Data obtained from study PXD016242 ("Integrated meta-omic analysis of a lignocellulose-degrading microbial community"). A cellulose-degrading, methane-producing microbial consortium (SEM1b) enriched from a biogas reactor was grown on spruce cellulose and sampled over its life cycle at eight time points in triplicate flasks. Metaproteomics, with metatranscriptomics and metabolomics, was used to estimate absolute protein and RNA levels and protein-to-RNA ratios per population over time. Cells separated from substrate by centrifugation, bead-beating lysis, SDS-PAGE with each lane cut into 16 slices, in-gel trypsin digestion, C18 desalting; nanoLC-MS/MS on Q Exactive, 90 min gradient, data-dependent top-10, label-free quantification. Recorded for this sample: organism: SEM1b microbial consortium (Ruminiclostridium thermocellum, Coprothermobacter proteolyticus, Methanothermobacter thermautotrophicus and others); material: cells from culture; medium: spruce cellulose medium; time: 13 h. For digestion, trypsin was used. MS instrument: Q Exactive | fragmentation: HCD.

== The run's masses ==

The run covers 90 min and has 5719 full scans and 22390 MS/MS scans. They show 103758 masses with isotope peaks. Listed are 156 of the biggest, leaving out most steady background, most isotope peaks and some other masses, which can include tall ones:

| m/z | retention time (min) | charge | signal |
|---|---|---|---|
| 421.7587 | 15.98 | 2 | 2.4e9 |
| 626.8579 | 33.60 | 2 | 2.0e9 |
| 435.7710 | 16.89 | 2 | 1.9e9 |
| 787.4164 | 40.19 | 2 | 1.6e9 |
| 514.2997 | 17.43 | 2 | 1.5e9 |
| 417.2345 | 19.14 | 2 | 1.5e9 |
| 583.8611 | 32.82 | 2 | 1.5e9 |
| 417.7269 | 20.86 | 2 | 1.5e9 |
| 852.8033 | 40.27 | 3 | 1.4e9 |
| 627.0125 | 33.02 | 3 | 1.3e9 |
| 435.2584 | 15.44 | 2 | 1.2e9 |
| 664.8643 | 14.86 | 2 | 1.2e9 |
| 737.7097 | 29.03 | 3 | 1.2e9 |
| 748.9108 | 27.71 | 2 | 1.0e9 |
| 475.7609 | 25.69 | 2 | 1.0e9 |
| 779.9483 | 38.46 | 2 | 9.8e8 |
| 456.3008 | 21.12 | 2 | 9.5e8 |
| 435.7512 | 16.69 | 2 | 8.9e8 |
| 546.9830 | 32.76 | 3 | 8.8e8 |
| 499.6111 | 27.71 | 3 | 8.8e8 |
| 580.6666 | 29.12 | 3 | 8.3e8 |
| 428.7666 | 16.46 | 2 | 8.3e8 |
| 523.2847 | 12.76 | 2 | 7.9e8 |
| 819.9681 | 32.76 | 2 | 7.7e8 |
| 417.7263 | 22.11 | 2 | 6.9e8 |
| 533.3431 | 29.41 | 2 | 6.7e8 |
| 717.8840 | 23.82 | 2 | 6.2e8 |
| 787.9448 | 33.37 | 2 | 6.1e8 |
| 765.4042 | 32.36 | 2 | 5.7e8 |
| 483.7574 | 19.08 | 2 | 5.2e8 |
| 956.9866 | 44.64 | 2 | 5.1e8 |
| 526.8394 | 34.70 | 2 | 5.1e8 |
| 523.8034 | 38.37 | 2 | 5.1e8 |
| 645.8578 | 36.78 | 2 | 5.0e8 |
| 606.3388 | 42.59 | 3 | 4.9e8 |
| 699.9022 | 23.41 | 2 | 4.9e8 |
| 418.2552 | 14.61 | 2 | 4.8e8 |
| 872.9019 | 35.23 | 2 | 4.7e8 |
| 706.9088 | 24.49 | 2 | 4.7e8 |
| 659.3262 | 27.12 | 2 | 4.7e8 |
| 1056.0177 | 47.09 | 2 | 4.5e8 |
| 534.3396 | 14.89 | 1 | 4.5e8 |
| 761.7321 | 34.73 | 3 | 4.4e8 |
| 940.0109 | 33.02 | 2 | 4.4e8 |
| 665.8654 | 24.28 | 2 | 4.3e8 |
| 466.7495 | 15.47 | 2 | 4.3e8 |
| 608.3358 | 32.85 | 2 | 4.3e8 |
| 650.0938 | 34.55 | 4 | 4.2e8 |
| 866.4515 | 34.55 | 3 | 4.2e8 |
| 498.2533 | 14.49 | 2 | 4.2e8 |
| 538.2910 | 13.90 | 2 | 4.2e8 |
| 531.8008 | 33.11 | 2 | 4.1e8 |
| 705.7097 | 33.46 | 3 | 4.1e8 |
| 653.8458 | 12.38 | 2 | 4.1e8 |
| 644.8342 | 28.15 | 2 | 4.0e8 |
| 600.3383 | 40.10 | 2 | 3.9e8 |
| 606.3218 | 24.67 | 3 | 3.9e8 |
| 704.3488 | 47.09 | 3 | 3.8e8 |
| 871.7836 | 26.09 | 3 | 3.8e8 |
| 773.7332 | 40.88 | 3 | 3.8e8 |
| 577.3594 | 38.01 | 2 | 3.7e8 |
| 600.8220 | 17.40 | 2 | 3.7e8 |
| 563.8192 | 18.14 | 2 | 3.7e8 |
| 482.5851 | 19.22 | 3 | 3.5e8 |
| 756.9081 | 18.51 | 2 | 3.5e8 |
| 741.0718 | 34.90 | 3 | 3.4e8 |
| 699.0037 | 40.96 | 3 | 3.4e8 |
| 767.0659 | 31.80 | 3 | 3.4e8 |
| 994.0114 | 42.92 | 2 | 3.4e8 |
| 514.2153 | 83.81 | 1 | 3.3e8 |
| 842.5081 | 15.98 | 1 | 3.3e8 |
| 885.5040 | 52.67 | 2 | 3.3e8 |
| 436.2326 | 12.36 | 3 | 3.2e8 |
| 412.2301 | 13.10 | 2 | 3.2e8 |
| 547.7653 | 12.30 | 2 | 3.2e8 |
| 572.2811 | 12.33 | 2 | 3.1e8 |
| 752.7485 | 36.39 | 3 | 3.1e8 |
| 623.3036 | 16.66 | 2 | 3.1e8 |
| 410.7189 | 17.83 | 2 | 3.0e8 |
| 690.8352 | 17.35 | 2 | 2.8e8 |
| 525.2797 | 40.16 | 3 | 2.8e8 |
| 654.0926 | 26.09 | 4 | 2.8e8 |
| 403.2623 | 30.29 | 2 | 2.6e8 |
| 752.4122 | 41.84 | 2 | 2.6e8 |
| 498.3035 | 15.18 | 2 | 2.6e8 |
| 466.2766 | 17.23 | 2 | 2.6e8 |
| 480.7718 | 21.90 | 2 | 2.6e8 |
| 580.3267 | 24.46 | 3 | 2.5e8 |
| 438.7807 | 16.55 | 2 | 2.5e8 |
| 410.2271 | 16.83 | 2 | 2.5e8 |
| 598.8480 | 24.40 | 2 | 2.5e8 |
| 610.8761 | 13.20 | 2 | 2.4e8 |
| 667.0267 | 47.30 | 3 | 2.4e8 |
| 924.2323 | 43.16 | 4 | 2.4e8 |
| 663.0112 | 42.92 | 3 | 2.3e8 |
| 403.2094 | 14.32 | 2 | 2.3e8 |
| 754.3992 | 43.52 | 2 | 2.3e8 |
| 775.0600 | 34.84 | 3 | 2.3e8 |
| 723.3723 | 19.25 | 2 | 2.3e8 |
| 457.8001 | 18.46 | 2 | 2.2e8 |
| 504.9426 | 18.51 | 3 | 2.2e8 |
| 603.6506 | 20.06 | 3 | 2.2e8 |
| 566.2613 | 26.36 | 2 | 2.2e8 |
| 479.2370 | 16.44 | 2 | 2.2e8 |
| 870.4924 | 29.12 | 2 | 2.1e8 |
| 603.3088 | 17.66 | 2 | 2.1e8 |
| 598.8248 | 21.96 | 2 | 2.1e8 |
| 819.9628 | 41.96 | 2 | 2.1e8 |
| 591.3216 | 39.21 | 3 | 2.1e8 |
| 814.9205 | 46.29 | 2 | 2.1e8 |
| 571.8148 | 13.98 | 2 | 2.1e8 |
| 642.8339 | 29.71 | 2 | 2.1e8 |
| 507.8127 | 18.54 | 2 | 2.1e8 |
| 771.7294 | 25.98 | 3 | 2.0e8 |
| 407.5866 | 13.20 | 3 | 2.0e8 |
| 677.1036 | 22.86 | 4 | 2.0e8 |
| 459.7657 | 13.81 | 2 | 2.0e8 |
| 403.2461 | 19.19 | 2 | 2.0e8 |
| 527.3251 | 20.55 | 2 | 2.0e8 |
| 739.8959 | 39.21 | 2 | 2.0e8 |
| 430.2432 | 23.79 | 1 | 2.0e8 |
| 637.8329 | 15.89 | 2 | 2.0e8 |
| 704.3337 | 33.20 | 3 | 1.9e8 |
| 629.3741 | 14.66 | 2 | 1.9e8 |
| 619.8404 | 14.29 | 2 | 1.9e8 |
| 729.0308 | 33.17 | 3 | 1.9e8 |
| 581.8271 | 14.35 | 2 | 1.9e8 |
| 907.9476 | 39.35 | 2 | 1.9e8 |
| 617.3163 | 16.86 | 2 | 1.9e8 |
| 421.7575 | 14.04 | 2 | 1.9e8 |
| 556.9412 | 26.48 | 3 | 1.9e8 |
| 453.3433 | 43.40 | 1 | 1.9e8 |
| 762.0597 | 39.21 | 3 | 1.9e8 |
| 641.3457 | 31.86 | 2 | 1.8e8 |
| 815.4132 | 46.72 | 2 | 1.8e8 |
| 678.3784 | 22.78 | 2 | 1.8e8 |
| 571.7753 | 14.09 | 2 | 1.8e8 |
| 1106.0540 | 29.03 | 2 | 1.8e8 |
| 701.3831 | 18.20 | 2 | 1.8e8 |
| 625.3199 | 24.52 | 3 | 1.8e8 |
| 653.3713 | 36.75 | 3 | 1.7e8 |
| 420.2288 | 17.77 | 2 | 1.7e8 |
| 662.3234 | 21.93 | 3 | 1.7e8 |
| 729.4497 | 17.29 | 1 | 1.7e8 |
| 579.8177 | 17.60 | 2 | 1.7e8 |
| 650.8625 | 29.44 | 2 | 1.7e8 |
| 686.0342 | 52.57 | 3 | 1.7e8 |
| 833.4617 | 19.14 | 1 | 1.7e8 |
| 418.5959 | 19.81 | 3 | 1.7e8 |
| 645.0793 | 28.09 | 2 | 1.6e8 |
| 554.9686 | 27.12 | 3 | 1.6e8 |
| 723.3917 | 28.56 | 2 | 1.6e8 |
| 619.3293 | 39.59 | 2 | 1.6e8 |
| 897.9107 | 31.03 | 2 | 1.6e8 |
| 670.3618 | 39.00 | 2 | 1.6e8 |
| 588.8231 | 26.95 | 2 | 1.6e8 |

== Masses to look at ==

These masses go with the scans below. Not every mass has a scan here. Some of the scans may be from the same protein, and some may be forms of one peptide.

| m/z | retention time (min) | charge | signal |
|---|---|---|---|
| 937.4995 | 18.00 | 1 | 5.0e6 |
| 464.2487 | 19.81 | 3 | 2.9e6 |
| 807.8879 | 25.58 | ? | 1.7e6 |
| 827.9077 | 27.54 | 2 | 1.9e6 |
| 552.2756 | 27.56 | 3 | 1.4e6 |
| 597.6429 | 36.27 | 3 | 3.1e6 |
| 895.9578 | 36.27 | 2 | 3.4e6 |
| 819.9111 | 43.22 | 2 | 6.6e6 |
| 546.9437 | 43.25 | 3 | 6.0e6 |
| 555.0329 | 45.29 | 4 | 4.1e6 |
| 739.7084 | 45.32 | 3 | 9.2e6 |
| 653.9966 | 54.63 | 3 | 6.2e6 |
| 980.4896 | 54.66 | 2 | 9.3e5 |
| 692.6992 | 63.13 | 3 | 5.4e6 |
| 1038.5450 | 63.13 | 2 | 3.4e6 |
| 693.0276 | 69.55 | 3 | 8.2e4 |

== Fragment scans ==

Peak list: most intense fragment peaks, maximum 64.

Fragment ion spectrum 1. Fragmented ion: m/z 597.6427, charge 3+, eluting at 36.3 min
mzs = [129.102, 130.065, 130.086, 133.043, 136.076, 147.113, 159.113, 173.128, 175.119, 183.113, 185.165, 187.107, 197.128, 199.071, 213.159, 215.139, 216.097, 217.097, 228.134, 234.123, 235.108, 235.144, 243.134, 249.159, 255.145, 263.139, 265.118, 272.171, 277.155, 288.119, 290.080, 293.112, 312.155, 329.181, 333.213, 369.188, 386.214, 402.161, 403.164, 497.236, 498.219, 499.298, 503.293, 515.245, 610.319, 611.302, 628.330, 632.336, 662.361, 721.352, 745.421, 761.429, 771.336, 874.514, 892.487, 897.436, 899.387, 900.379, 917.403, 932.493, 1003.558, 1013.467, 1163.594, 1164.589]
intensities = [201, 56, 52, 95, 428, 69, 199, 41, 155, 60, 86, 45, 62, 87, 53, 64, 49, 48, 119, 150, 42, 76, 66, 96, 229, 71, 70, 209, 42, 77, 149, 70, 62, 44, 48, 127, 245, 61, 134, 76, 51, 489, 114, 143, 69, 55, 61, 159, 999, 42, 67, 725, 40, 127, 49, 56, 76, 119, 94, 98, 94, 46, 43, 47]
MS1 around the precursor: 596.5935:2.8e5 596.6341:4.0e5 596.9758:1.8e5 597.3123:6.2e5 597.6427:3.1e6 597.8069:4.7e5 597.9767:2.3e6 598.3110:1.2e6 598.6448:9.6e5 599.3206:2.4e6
Match: LNTGEIC[Carbamidomethyl]EIVYINPR, 0.99
Protein: Metal dependent phosphohydrolase (Cthe_0898, A3DDV3, Acetivibrio thermocellus)
Peak labels: {"imm C(cam)": 133.043, "imm Y": 136.076, "y1": 175.119, "int(IV-CO)": 185.165, "int(IV)": 213.159, "int(EI-CO)": 215.139, "int(NT)": 216.097, "b2": 228.134, "int(VY-CO)": 235.144, "int(EI)": 243.134, "int(YI-CO)": 249.159, "y2-NH3": 255.145, "int(VY)": 263.139, "y2": 272.171, "int(YI)": 277.155, "int(TGE)": 288.119, "int(C[Carbamidomethyl]E)": 290.080, "b3-NH3": 312.155, "b3": 329.181, "y3-NH3": 369.188, "y3": 386.214, "int(NTGE)": 402.161, "int(EIC[Carbamidomethyl])": 403.164, "b5-H2O": 497.236, "b5-NH3": 498.219, "y4": 499.298, "b5": 515.245, "b6-H2O": 610.319, "b6-NH3": 611.302, "b6": 628.330, "y5": 662.361, "y6": 761.429, "b7-NH3": 771.336, "y7": 874.514, "b8-H2O": 899.387, "b8-NH3": 900.379, "b8": 917.403, "y8": 1003.558, "b9-NH3": 1013.467, "y9": 1163.594, "y9 13C": 1164.589}

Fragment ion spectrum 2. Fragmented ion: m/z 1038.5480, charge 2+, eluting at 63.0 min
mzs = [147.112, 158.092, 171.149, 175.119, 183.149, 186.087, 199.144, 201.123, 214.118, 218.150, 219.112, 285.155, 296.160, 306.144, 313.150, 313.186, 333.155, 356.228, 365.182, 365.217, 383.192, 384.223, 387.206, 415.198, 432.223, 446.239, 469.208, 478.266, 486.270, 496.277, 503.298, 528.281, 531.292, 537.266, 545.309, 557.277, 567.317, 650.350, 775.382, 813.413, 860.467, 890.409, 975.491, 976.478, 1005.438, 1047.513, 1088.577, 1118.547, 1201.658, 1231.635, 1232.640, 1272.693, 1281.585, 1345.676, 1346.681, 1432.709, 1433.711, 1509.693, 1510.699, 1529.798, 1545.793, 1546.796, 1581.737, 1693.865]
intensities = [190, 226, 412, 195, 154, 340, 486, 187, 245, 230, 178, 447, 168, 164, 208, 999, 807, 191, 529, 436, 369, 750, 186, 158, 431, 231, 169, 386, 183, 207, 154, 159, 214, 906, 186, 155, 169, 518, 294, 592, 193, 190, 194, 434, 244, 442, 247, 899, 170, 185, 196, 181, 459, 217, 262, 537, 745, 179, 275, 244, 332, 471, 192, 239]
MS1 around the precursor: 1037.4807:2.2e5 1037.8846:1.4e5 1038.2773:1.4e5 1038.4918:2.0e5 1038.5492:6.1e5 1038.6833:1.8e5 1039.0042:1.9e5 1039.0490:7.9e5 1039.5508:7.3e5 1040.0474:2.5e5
Match: VVNAFLSNIAAYYIGDFAK, 0.99
Protein: Metal dependent phosphohydrolase (Cthe_0898, A3DDV3, Acetivibrio thermocellus)
Peak labels: {"y1": 147.112, "int(NA-CO)": 158.092, "a2": 171.149, "int(NA)": 186.087, "b2": 199.144, "y2-NH3": 201.123, "int(VN)": 214.118, "y2": 218.150, "int(AF)": 219.112, "int(VNA)": 285.155, "b3-NH3": 296.160, "int(AAY)": 306.144, "b3": 313.186, "int(NAF)": 333.155, "a4": 356.228, "y3": 365.217, "b4": 384.223, "int(VNAF)": 432.223, "int(NAFL)": 446.239, "int(AAYY)": 469.208, "a5": 503.298, "b5": 531.292, "y5": 537.266, "y6": 650.350, "y7": 813.413, "y8": 976.478, "y9": 1047.513, "y10": 1118.547, "y11": 1231.635, "y11 13C": 1232.640, "y12": 1345.676, "y12 13C": 1346.681, "y13": 1432.709, "y13 13C": 1433.711, "y14": 1545.793, "y14 13C": 1546.796, "b16-H2O": 1693.865}

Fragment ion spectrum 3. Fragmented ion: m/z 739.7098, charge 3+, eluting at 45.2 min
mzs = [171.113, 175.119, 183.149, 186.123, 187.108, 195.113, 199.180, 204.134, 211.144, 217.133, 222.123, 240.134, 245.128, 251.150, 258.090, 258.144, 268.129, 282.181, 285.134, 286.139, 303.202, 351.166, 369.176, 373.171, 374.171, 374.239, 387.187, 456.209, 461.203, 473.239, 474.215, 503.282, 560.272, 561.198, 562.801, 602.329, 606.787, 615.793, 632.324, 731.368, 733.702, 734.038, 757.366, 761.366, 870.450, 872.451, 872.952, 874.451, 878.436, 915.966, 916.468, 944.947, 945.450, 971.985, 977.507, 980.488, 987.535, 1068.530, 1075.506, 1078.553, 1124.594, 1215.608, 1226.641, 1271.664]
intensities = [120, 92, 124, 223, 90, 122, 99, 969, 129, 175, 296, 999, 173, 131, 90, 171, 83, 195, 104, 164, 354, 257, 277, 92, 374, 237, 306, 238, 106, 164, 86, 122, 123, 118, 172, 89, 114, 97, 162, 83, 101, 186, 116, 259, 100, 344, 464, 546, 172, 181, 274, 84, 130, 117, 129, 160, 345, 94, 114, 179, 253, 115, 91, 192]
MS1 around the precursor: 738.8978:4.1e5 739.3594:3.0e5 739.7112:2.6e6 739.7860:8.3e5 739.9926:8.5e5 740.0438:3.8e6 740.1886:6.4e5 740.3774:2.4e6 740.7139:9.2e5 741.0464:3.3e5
Match: EKESPFEVFHIIEEEAVGK, 0.99
Protein: Metal dependent phosphohydrolase (Cthe_0898, A3DDV3, Acetivibrio thermocellus)
Peak labels: {"int(AV)": 171.113, "y2-H2O": 186.123, "y2-NH3": 187.108, "y2": 204.134, "int(PF-CO)": 217.133, "b2-H2O": 240.134, "int(PF)": 245.128, "int(HI)": 251.150, "b2": 258.144, "int(FH)": 285.134, "b5^2": 286.139, "y3": 303.202, "b3-H2O": 369.176, "int(PFE)": 374.171, "y4": 374.239, "b3": 387.187, "b4-H2O": 456.209, "int(ESPF)": 461.203, "int(PFEV)": 473.239, "b4": 474.215, "y5": 503.282, "y10^2": 562.801, "b10-H2O^2": 606.787, "b10^2": 615.793, "y6": 632.324, "parent-H2O^3": 733.702, "parent-NH3^3": 734.038, "int(PFEVFH)": 757.366, "y7": 761.366, "y15^2": 872.451, "y15^2 13C": 872.952, "y8": 874.451, "y16^2": 915.966, "y16^2 13C": 916.468, "y17^2": 980.488, "y9": 987.535, "b9-H2O": 1075.506, "y10": 1124.594, "y11": 1271.664}

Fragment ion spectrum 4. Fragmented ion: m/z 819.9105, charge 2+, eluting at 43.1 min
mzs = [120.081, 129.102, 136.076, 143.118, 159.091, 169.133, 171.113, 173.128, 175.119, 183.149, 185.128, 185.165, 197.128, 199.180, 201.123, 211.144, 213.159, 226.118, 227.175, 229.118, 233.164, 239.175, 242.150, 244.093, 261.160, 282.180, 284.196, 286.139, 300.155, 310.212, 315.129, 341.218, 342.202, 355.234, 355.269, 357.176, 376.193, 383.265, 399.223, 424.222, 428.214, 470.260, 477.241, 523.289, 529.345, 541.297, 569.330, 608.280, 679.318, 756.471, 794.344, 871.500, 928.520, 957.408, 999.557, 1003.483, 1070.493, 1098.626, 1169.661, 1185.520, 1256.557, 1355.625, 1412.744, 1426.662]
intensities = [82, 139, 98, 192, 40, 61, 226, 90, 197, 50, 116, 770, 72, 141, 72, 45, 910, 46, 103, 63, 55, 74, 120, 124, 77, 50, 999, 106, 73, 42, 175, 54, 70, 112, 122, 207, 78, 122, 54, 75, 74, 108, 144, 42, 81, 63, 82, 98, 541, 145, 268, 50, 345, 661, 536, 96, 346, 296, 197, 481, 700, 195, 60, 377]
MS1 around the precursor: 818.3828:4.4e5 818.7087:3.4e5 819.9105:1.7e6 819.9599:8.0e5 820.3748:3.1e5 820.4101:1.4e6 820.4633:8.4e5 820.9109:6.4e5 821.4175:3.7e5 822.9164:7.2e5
Match: VIAVADIYDAMTSNR, 0.99
Protein: Metal dependent phosphohydrolase (Cthe_0898, A3DDV3, Acetivibrio thermocellus)
Peak labels: {"imm Y": 136.076, "int(AV-CO)": 143.118, "int(AV)": 171.113, "y1": 175.119, "int(IA)": 185.128, "a2": 185.165, "int(DI-CO)": 201.123, "b2": 213.159, "int(DI)": 229.118, "int(AVA)": 242.150, "b3": 284.196, "int(VAD)": 286.139, "int(ADI)": 300.155, "int(IAVA)": 355.234, "a4": 355.269, "int(AVAD)": 357.176, "y3": 376.193, "b4": 383.265, "int(VADI)": 399.223, "y4": 477.241, "b6": 569.330, "y5": 608.280, "y6": 679.318, "y7": 794.344, "y8": 957.408, "y9": 1070.493, "y10": 1185.520, "y11": 1256.557, "y12": 1355.625, "y13": 1426.662}
Another precursor seems to contribute: LLDQAVAGDNIGALLR, charge 2, m/z 819.96; its peaks: b2 227.175, b3 342.202, b4 470.260, y5 529.345, b5 541.297, y7 756.471, y8 871.500, y9 928.520, y10 999.557, y11 1098.626, y12 1169.661, y14 1412.744

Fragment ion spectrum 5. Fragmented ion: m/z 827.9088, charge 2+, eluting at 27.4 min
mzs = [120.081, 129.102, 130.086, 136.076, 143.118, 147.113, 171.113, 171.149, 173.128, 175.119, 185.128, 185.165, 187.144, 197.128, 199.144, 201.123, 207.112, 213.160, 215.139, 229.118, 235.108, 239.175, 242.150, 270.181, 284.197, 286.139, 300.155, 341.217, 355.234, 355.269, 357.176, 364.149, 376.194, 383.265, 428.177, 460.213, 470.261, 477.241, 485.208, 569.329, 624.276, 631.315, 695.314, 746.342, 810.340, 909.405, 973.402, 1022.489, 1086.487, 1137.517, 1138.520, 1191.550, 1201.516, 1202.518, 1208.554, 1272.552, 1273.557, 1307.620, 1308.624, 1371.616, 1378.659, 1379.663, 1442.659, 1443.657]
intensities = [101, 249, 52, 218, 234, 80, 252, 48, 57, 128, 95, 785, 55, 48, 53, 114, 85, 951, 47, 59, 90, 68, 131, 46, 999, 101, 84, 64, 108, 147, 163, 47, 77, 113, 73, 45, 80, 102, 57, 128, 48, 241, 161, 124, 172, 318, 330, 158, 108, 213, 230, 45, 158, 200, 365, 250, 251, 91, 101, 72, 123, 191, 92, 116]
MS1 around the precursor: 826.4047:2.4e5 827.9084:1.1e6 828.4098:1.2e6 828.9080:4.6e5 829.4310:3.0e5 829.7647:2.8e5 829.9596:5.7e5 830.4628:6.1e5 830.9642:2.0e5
Against scan 4, the neutral mass is about 16.00 Da heavier. Shared peaks include that scan's b2, b3, b4, b6, y1, y3 and y4. Shifted by that mass: that scan's y5 to 624.276, y6 to 695.314, y7 to 810.340, y8 to 973.402, y9 to 1086.487.
Match: VIAVADIYDAM[Oxidation]TSNR, 0.99
Protein: Metal dependent phosphohydrolase (Cthe_0898, A3DDV3, Acetivibrio thermocellus)
Peak labels: {"imm Y": 136.076, "int(AV-CO)": 143.118, "int(AV)": 171.113, "y1": 175.119, "int(IA)": 185.128, "a2": 185.165, "int(DI-CO)": 201.123, "b2": 213.160, "int(DI)": 229.118, "int(AVA)": 242.150, "b3": 284.197, "int(VAD)": 286.139, "int(ADI)": 300.155, "int(IAVA)": 355.234, "a4": 355.269, "int(AVAD)": 357.176, "y3": 376.194, "b4": 383.265, "y4-NH3": 460.213, "y4": 477.241, "b6": 569.329, "y5": 624.276, "y6-CH4SO": 631.315, "y6": 695.314, "y7-CH4SO": 746.342, "y7": 810.340, "y8-CH4SO": 909.405, "y8": 973.402, "y9-CH4SO": 1022.489, "y9": 1086.487, "y10-CH4SO": 1137.517, "y10-CH4SO 13C": 1138.520, "y10": 1201.516, "y10 13C": 1202.518, "y11-CH4SO": 1208.554, "y11": 1272.552, "y11 13C": 1273.557, "y12-CH4SO": 1307.620, "y12-CH4SO 13C": 1308.624, "y12": 1371.616, "y13-CH4SO": 1378.659, "y13-CH4SO 13C": 1379.663, "y13": 1442.659, "y13 13C": 1443.657}

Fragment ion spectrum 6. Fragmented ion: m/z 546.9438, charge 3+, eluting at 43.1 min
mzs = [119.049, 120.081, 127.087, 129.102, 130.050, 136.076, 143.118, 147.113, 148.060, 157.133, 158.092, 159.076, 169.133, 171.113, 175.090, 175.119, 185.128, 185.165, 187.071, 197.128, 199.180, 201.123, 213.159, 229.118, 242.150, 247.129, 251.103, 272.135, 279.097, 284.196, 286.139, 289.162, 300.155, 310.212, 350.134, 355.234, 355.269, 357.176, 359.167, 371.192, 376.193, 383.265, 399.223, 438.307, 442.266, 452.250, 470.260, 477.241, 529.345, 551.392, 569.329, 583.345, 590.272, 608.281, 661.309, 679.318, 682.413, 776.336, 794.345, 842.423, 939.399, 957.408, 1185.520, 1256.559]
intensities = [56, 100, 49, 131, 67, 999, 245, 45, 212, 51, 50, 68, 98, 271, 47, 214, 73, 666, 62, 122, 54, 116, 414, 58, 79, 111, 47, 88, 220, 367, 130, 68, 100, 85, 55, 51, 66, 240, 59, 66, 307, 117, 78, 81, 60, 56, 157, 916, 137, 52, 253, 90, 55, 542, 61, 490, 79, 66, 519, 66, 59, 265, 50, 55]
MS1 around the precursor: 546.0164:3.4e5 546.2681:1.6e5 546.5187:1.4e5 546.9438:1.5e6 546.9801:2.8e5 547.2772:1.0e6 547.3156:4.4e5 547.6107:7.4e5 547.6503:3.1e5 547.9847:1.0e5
Same neutral mass as scan 4, at another charge and at about the same time. The peaks in common include scan 4's y3, y4, y5, y6, y7, y8, y10 and y11.
Match: VIAVADIYDAMTSNR, 0.99
Protein: Metal dependent phosphohydrolase (Cthe_0898, A3DDV3, Acetivibrio thermocellus)
Peak labels: {"imm Y": 136.076, "int(AV-CO)": 143.118, "int(IA-CO)": 157.133, "y1-NH3": 158.092, "int(AD-CO)": 159.076, "int(AV)": 171.113, "y1": 175.119, "int(IA)": 185.128, "a2": 185.165, "int(AD)": 187.071, "int(DI-CO)": 201.123, "b2": 213.159, "int(DI)": 229.118, "int(AVA)": 242.150, "int(YD-CO)": 251.103, "y2-NH3": 272.135, "int(YD)": 279.097, "b3": 284.196, "int(VAD)": 286.139, "y2": 289.162, "int(ADI)": 300.155, "int(YDA)": 350.134, "int(IAVA)": 355.234, "a4": 355.269, "int(AVAD)": 357.176, "y3-NH3": 359.167, "y3": 376.193, "b4": 383.265, "int(VADI)": 399.223, "y4": 477.241, "b6": 569.329, "y5-H2O": 590.272, "y5": 608.281, "y6-H2O": 661.309, "y6": 679.318, "b7": 682.413, "y7-H2O": 776.336, "y7": 794.345, "y8-H2O": 939.399, "y8": 957.408, "y10": 1185.520, "y11": 1256.559}

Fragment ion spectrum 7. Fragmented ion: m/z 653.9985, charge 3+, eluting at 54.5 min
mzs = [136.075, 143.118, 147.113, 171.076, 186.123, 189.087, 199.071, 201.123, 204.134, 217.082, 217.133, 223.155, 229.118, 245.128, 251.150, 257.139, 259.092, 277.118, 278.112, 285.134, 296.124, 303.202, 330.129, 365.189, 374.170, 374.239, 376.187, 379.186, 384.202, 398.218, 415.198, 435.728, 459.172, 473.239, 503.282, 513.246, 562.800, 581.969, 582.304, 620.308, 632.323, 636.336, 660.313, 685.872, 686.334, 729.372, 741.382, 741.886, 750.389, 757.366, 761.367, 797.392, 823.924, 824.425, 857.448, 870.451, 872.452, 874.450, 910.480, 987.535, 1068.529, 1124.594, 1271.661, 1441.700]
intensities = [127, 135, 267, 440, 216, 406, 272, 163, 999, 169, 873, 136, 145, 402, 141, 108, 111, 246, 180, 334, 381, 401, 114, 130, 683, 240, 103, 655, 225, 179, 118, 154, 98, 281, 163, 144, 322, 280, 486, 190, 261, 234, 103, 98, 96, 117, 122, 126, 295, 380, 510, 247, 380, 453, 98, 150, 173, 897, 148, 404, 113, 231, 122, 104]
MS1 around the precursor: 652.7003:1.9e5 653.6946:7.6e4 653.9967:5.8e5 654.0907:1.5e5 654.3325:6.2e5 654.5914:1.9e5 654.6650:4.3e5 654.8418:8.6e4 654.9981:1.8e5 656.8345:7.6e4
Compared with scan 3, this peptide measures about 257.13 Da lighter. Shared peaks include that scan's y6, y7, y8, y9, y10, y10^2, y11 and y15^2. Shifted by that mass: that scan's b4 to 217.082 (b2 here).
Match: ESPFEVFHIIEEEAVGK, 0.99
Protein: Metal dependent phosphohydrolase (Cthe_0898, A3DDV3, Acetivibrio thermocellus)
Peak labels: {"y1": 147.113, "y2-H2O": 186.123, "a2": 189.087, "b2-H2O": 199.071, "int(EV-CO)": 201.123, "y2": 204.134, "b2": 217.082, "int(PF-CO)": 217.133, "int(HI-CO)": 223.155, "int(EV)": 229.118, "int(PF)": 245.128, "int(HI)": 251.150, "int(FH-CO)": 257.139, "int(EE)": 259.092, "int(FE)": 277.118, "int(FH)": 285.134, "b3-H2O": 296.124, "y3": 303.202, "int(EEA)": 330.129, "int(PFE)": 374.170, "y4": 374.239, "int(FEV)": 376.187, "int(VFH)": 384.202, "int(FHI)": 398.218, "int(EEEA)": 459.172, "int(PFEV)": 473.239, "y5": 503.282, "int(EVFH)": 513.246, "y10^2": 562.800, "y15^3": 581.969, "y15^3 13C": 582.304, "int(PFEVF)": 620.308, "y6": 632.323, "y11^2": 636.336, "y12^2": 685.872, "y13-H2O^2": 741.382, "y13-H2O^2 13C": 741.886, "y13^2": 750.389, "int(PFEVFH)": 757.366, "y7": 761.367, "y14^2": 823.924, "y14^2 13C": 824.425, "y15^2": 872.452, "y8": 874.450, "y9": 987.535, "y10": 1124.594, "y11": 1271.661}

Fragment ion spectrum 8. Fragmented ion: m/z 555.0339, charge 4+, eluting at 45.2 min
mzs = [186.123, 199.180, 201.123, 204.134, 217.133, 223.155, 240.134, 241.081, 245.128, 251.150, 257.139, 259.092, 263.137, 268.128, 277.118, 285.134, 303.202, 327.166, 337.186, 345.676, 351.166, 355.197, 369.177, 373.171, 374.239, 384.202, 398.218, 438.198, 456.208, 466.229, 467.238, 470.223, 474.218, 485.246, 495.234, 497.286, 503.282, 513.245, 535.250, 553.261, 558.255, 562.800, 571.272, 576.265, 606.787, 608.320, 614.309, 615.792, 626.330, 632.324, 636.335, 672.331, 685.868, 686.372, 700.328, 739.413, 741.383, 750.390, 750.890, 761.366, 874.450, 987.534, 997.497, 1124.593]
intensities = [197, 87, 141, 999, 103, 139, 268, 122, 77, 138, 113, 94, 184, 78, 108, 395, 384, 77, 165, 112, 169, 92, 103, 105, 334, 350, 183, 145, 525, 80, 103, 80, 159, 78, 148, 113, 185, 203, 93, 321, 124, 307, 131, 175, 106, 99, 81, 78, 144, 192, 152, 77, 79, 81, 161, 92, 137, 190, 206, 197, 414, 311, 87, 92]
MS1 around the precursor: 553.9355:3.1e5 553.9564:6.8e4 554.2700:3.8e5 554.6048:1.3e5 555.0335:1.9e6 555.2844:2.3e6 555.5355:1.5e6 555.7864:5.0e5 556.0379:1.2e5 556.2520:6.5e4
The same neutral mass as scan 3, in a different charge state and at about the same time. Shared peaks include scan 3's y4, y5, y6, y7, y8, y9, y10 and y10^2.
Match: EKESPFEVFHIIEEEAVGK, 0.99
Protein: Metal dependent phosphohydrolase (Cthe_0898, A3DDV3, Acetivibrio thermocellus)
Peak labels: {"y2-H2O": 186.123, "y2": 204.134, "int(PF-CO)": 217.133, "int(HI-CO)": 223.155, "b2-H2O": 240.134, "int(EE-H2O)": 241.081, "int(PF)": 245.128, "int(HI)": 251.150, "int(FH-CO)": 257.139, "int(EE)": 259.092, "int(FE)": 277.118, "int(FH)": 285.134, "y3": 303.202, "b3-H2O": 369.177, "y4": 374.239, "int(VFH)": 384.202, "int(FHI)": 398.218, "b4-H2O": 456.208, "b4": 474.218, "int(VFHI)": 497.286, "y5": 503.282, "int(EVFH)": 513.245, "b5-H2O": 553.261, "y10^2": 562.800, "b5": 571.272, "b10-H2O^2": 606.787, "y6-H2O": 614.309, "b10^2": 615.792, "y6": 632.324, "y11^2": 636.335, "b11^2": 672.331, "y12^2": 685.868, "y12^2 13C": 686.372, "b6-H2O": 700.328, "y13-H2O^2": 741.383, "y13^2": 750.390, "y13^2 13C": 750.890, "y7": 761.366, "y8": 874.450, "y9": 987.534, "y10": 1124.593}

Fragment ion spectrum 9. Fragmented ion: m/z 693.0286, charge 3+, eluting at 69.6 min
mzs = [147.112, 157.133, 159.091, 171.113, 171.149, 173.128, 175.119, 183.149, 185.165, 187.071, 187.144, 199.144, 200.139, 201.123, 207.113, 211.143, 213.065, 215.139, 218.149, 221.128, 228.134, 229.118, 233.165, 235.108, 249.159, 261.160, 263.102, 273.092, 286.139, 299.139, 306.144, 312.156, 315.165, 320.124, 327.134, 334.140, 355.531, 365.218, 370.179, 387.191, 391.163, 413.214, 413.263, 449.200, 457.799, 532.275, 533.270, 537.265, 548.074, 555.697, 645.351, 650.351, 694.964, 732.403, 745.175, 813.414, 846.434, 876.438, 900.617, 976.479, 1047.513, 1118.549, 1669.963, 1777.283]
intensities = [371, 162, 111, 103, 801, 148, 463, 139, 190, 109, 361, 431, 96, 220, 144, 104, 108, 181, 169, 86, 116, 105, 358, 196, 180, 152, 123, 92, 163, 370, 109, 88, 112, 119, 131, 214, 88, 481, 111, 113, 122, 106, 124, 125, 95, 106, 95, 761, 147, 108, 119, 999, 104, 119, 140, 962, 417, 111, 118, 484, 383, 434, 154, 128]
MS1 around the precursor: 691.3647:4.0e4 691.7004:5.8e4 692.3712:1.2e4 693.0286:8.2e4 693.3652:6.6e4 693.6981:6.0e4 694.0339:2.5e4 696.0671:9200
Relative to scan 2, this peptide measures about 0.98 Da heavier. Recurring here: that scan's y2, y3, y5, y6, y7, y8, y9 and y10. Shifted by that mass: scan 2's b5 to 532.275.
Match: VVN[Deamidated]AFLSNIAAYYIGDFAK, 0.90 / VVNAFLSN[Deamidated]IAAYYIGDFAK, 0.05
Protein: Metal dependent phosphohydrolase (Cthe_0898, A3DDV3, Acetivibrio thermocellus)
Peak labels under the best match: {"y1": 147.112, "int(IG)": 171.113, "a2": 171.149, "int(N[Deamidated]A)": 187.071, "b2": 199.144, "y2-H2O": 200.139, "y2-NH3": 201.123, "int(AY-CO)": 207.113, "y2": 218.149, "int(NI)": 228.134, "int(FL-CO)": 233.165, "int(AY)": 235.108, "int(FL)": 261.160, "int(DF)": 263.102, "int(VN[Deamidated]A)": 286.139, "int(YY-CO)": 299.139, "int(AAY)": 306.144, "int(LSN)": 315.165, "int(GDF)": 320.124, "int(YY)": 327.134, "int(N[Deamidated]AF)": 334.140, "y3": 365.218, "int(GDFA)": 391.163, "int(YIGD)": 449.200, "b5": 532.275, "y5": 537.265, "y6": 650.351, "y7": 813.414, "b8": 846.434, "y8": 976.479, "y9": 1047.513, "y10": 1118.549}

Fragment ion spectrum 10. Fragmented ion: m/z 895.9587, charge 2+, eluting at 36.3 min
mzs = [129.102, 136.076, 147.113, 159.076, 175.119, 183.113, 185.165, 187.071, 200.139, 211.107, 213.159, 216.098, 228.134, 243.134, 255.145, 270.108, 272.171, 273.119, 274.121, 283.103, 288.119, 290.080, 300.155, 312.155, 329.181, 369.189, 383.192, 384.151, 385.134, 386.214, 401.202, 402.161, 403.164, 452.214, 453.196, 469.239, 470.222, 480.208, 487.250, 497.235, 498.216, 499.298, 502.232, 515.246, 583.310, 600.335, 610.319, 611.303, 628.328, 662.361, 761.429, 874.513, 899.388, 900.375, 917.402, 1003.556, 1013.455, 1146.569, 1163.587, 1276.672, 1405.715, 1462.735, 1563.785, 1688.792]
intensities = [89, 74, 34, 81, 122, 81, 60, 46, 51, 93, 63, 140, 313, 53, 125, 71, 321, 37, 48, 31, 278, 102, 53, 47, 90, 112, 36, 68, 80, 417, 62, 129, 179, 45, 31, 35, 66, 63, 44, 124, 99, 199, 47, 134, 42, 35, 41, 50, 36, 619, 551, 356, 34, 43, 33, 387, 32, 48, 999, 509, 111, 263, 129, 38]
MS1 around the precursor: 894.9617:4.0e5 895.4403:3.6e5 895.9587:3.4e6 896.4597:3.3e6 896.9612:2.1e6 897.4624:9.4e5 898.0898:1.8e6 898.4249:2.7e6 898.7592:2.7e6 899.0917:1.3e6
Same neutral mass as scan 1, at another charge and at about the same time. The peaks in common include scan 1's y2, y3, y4, y5, y6, y7, y8 and y9.
Match: LNTGEIC[Carbamidomethyl]EIVYINPR, 0.99
Protein: Metal dependent phosphohydrolase (Cthe_0898, A3DDV3, Acetivibrio thermocellus)
Peak labels: {"imm Y": 136.076, "int(TG)": 159.076, "y1": 175.119, "int(IV-CO)": 185.165, "int(GE)": 187.071, "a2": 200.139, "b2-NH3": 211.107, "int(IV)": 213.159, "int(NT)": 216.098, "b2": 228.134, "int(EI)": 243.134, "y2-NH3": 255.145, "int(TGE-H2O)": 270.108, "y2": 272.171, "int(NTG)": 273.119, "int(IC[Carbamidomethyl])": 274.121, "int(TGE)": 288.119, "int(C[Carbamidomethyl]E)": 290.080, "int(GEI)": 300.155, "b3-NH3": 312.155, "b3": 329.181, "y3-NH3": 369.189, "y3": 386.214, "int(TGEI)": 401.202, "int(NTGE)": 402.161, "int(EIC[Carbamidomethyl])": 403.164, "a5": 487.250, "b5-H2O": 497.235, "b5-NH3": 498.216, "y4": 499.298, "int(C[Carbamidomethyl]EIV)": 502.232, "b5": 515.246, "a6": 600.335, "b6-H2O": 610.319, "b6-NH3": 611.303, "b6": 628.328, "y5": 662.361, "y6": 761.429, "y7": 874.513, "b8-H2O": 899.388, "b8-NH3": 900.375, "b8": 917.402, "y8": 1003.556, "b9-NH3": 1013.455, "y9-NH3": 1146.569, "y9": 1163.587, "y10": 1276.672, "y12": 1462.735, "y13": 1563.785}

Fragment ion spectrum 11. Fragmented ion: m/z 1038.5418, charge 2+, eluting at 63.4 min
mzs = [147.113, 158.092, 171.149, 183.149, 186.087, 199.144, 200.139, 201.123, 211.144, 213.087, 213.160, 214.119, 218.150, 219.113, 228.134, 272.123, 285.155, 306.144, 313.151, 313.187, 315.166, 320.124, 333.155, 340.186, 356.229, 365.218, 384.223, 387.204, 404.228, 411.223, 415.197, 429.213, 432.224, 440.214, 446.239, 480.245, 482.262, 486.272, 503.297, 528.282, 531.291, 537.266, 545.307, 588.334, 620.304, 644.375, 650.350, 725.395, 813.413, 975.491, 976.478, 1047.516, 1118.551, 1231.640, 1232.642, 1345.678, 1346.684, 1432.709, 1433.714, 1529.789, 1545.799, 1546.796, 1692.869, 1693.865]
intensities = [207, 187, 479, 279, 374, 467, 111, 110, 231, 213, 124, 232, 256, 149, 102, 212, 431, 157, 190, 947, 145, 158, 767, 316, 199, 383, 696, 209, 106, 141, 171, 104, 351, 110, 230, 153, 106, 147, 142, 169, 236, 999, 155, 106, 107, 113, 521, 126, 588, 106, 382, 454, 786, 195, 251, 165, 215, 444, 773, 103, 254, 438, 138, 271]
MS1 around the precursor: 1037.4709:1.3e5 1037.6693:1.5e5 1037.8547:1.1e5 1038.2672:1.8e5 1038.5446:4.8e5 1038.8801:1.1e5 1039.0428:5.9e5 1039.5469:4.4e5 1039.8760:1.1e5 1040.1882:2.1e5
Same precursor as scan 2 and at about the same time. The peaks in common include scan 2's y7, y8, y9, y10, y11, y12, y13 and y14.
Match: VVNAFLSNIAAYYIGDFAK, 0.99
Protein: Metal dependent phosphohydrolase (Cthe_0898, A3DDV3, Acetivibrio thermocellus)
Peak labels: {"y1": 147.113, "int(NA-CO)": 158.092, "a2": 171.149, "int(NA)": 186.087, "b2": 199.144, "y2-H2O": 200.139, "y2-NH3": 201.123, "int(VN)": 214.119, "y2": 218.150, "int(AF)": 219.113, "int(NI)": 228.134, "int(VNA)": 285.155, "int(AAY)": 306.144, "b3": 313.187, "int(LSN)": 315.166, "int(GDF)": 320.124, "int(NAF)": 333.155, "a4": 356.229, "y3": 365.218, "b4": 384.223, "int(VNAF)": 432.224, "int(YYI)": 440.214, "int(NAFL)": 446.239, "y4": 480.245, "a5": 503.297, "b5": 531.291, "y5": 537.266, "b6": 644.375, "y6": 650.350, "y7": 813.413, "y8": 976.478, "y9": 1047.516, "y10": 1118.551, "y11": 1231.640, "y11 13C": 1232.642, "y12": 1345.678, "y12 13C": 1346.684, "y13": 1432.709, "y13 13C": 1433.714, "y14": 1545.799, "y14 13C": 1546.796, "y15": 1692.869, "b16-H2O": 1693.865}

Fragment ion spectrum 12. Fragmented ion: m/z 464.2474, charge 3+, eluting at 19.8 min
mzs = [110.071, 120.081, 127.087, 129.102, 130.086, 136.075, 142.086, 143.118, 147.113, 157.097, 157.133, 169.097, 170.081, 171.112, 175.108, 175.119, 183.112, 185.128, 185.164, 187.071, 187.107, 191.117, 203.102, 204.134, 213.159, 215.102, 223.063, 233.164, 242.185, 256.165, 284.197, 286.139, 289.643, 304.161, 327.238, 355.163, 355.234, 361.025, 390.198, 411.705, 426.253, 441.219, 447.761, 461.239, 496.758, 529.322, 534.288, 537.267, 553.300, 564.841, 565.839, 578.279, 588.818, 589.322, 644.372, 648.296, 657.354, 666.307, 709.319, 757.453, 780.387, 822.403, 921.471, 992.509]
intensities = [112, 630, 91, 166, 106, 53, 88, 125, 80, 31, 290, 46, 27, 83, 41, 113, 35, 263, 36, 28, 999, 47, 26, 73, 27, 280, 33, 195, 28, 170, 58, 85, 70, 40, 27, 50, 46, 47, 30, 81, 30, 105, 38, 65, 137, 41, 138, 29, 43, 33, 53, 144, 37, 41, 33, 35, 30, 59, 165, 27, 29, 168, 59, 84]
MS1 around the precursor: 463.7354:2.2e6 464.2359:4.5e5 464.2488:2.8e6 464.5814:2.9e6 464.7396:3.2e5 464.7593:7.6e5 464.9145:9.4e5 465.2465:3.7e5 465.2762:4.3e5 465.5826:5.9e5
Match: DVAIAVLMHHER, 0.99
Protein: Metal dependent phosphohydrolase (Cthe_0898, A3DDV3, Acetivibrio thermocellus)
Peak labels: {"imm H": 110.071, "int(VA-CO)": 143.118, "int(AI-CO)": 157.133, "int(VA)": 171.112, "y1": 175.119, "int(AI)": 185.128, "int(VL-CO)": 185.164, "a2": 187.107, "int(VL)": 213.159, "b2": 215.102, "int(AIA)": 256.165, "int(VAI)": 284.197, "b3": 286.139, "y4^2": 289.643, "y2": 304.161, "y5^2": 355.163, "int(VAIA)": 355.234, "y6^2": 411.705, "y3": 441.219, "y7^2": 461.239, "y8^2": 496.758, "y9^2": 553.300, "y4": 578.279, "y10^2": 588.818, "y10^2 13C": 589.322, "y5": 709.319, "y6": 822.403, "y7": 921.471, "y8": 992.509}

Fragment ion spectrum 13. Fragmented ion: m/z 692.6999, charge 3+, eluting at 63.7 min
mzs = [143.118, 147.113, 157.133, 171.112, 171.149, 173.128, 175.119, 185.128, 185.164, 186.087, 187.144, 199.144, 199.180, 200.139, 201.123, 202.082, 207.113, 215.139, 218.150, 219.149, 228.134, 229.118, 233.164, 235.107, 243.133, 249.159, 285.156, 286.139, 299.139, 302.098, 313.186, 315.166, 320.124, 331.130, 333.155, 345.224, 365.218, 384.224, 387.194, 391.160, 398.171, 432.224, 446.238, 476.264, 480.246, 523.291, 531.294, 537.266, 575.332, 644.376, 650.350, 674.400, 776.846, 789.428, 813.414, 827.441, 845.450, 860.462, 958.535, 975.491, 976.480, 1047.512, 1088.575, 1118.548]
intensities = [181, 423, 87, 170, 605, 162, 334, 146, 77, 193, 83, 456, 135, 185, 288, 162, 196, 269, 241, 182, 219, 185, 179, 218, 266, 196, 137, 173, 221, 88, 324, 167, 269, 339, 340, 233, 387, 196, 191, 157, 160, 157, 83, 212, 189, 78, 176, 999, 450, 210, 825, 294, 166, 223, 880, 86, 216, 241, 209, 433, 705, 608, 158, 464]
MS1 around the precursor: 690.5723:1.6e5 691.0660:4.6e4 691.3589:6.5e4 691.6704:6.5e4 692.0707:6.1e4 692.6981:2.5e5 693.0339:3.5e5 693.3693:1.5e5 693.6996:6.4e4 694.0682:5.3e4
The same neutral mass as scan 2, at another charge. The peaks in common include scan 2's y2, y3, y5, y6, y7, y8, y9 and y10.
Match: VVNAFLSNIAAYYIGDFAK, 0.99
Protein: Metal dependent phosphohydrolase (Cthe_0898, A3DDV3, Acetivibrio thermocellus)
Peak labels: {"int(IG-CO)": 143.118, "y1": 147.113, "int(IA-CO)": 157.133, "int(IG)": 171.112, "a2": 171.149, "int(IA)": 185.128, "int(NA)": 186.087, "b2": 199.144, "y2-H2O": 200.139, "y2-NH3": 201.123, "int(SN)": 202.082, "int(AY-CO)": 207.113, "y2": 218.150, "int(NI)": 228.134, "int(AY)": 235.107, "int(VNA)": 285.156, "int(IGD)": 286.139, "b3": 313.186, "int(LSN)": 315.166, "int(GDF)": 320.124, "int(NAF)": 333.155, "y3": 365.218, "b4": 384.224, "int(GDFA)": 391.160, "int(AYY)": 398.171, "int(VNAF)": 432.224, "int(NAFL)": 446.238, "y4": 480.246, "b5": 531.294, "y5": 537.266, "b6": 644.376, "y6": 650.350, "y7": 813.414, "b8-H2O": 827.441, "b8": 845.450, "b9": 958.535, "y8": 976.480, "y9": 1047.512, "y10": 1118.548}

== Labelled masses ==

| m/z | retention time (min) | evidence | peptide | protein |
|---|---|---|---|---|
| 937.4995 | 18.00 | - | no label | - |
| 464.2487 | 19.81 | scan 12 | DVAIAVLMHHER | Metal dependent phosphohydrolase (A3DDV3) |
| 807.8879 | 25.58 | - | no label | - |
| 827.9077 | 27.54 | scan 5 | VIAVADIYDAM[Oxidation]TSNR | Metal dependent phosphohydrolase (A3DDV3) |
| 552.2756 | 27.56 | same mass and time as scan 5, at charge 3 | VIAVADIYDAM[Oxidation]TSNR | Metal dependent phosphohydrolase (A3DDV3) |
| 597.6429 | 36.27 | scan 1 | LNTGEIC[Carbamidomethyl]EIVYINPR | Metal dependent phosphohydrolase (A3DDV3) |
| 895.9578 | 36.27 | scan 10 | LNTGEIC[Carbamidomethyl]EIVYINPR | Metal dependent phosphohydrolase (A3DDV3) |
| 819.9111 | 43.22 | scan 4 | VIAVADIYDAMTSNR | Metal dependent phosphohydrolase (A3DDV3) |
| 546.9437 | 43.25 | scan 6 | VIAVADIYDAMTSNR | Metal dependent phosphohydrolase (A3DDV3) |
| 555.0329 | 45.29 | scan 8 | EKESPFEVFHIIEEEAVGK | Metal dependent phosphohydrolase (A3DDV3) |
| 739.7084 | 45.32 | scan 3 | EKESPFEVFHIIEEEAVGK | Metal dependent phosphohydrolase (A3DDV3) |
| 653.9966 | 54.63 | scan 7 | ESPFEVFHIIEEEAVGK | Metal dependent phosphohydrolase (A3DDV3) |
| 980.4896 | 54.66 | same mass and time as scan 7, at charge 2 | ESPFEVFHIIEEEAVGK | Metal dependent phosphohydrolase (A3DDV3) |
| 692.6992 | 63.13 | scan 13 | VVNAFLSNIAAYYIGDFAK | Metal dependent phosphohydrolase (A3DDV3) |
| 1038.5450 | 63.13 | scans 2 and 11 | VVNAFLSNIAAYYIGDFAK | Metal dependent phosphohydrolase (A3DDV3) |
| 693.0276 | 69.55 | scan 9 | VVN[Deamidated]AFLSNIAAYYIGDFAK (site uncertain) | Metal dependent phosphohydrolase (A3DDV3) |

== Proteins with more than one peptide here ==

- Scans 1, 2, 3, 4, 5, 6, 7, 8, 9, 10, 11, 12 and 13: 6 peptides of Metal dependent phosphohydrolase (Cthe_0898, A3DDV3, Acetivibrio thermocellus). These scans cover residues 211-222, 243-257, 261-279 and 284-317 of its 345 residues.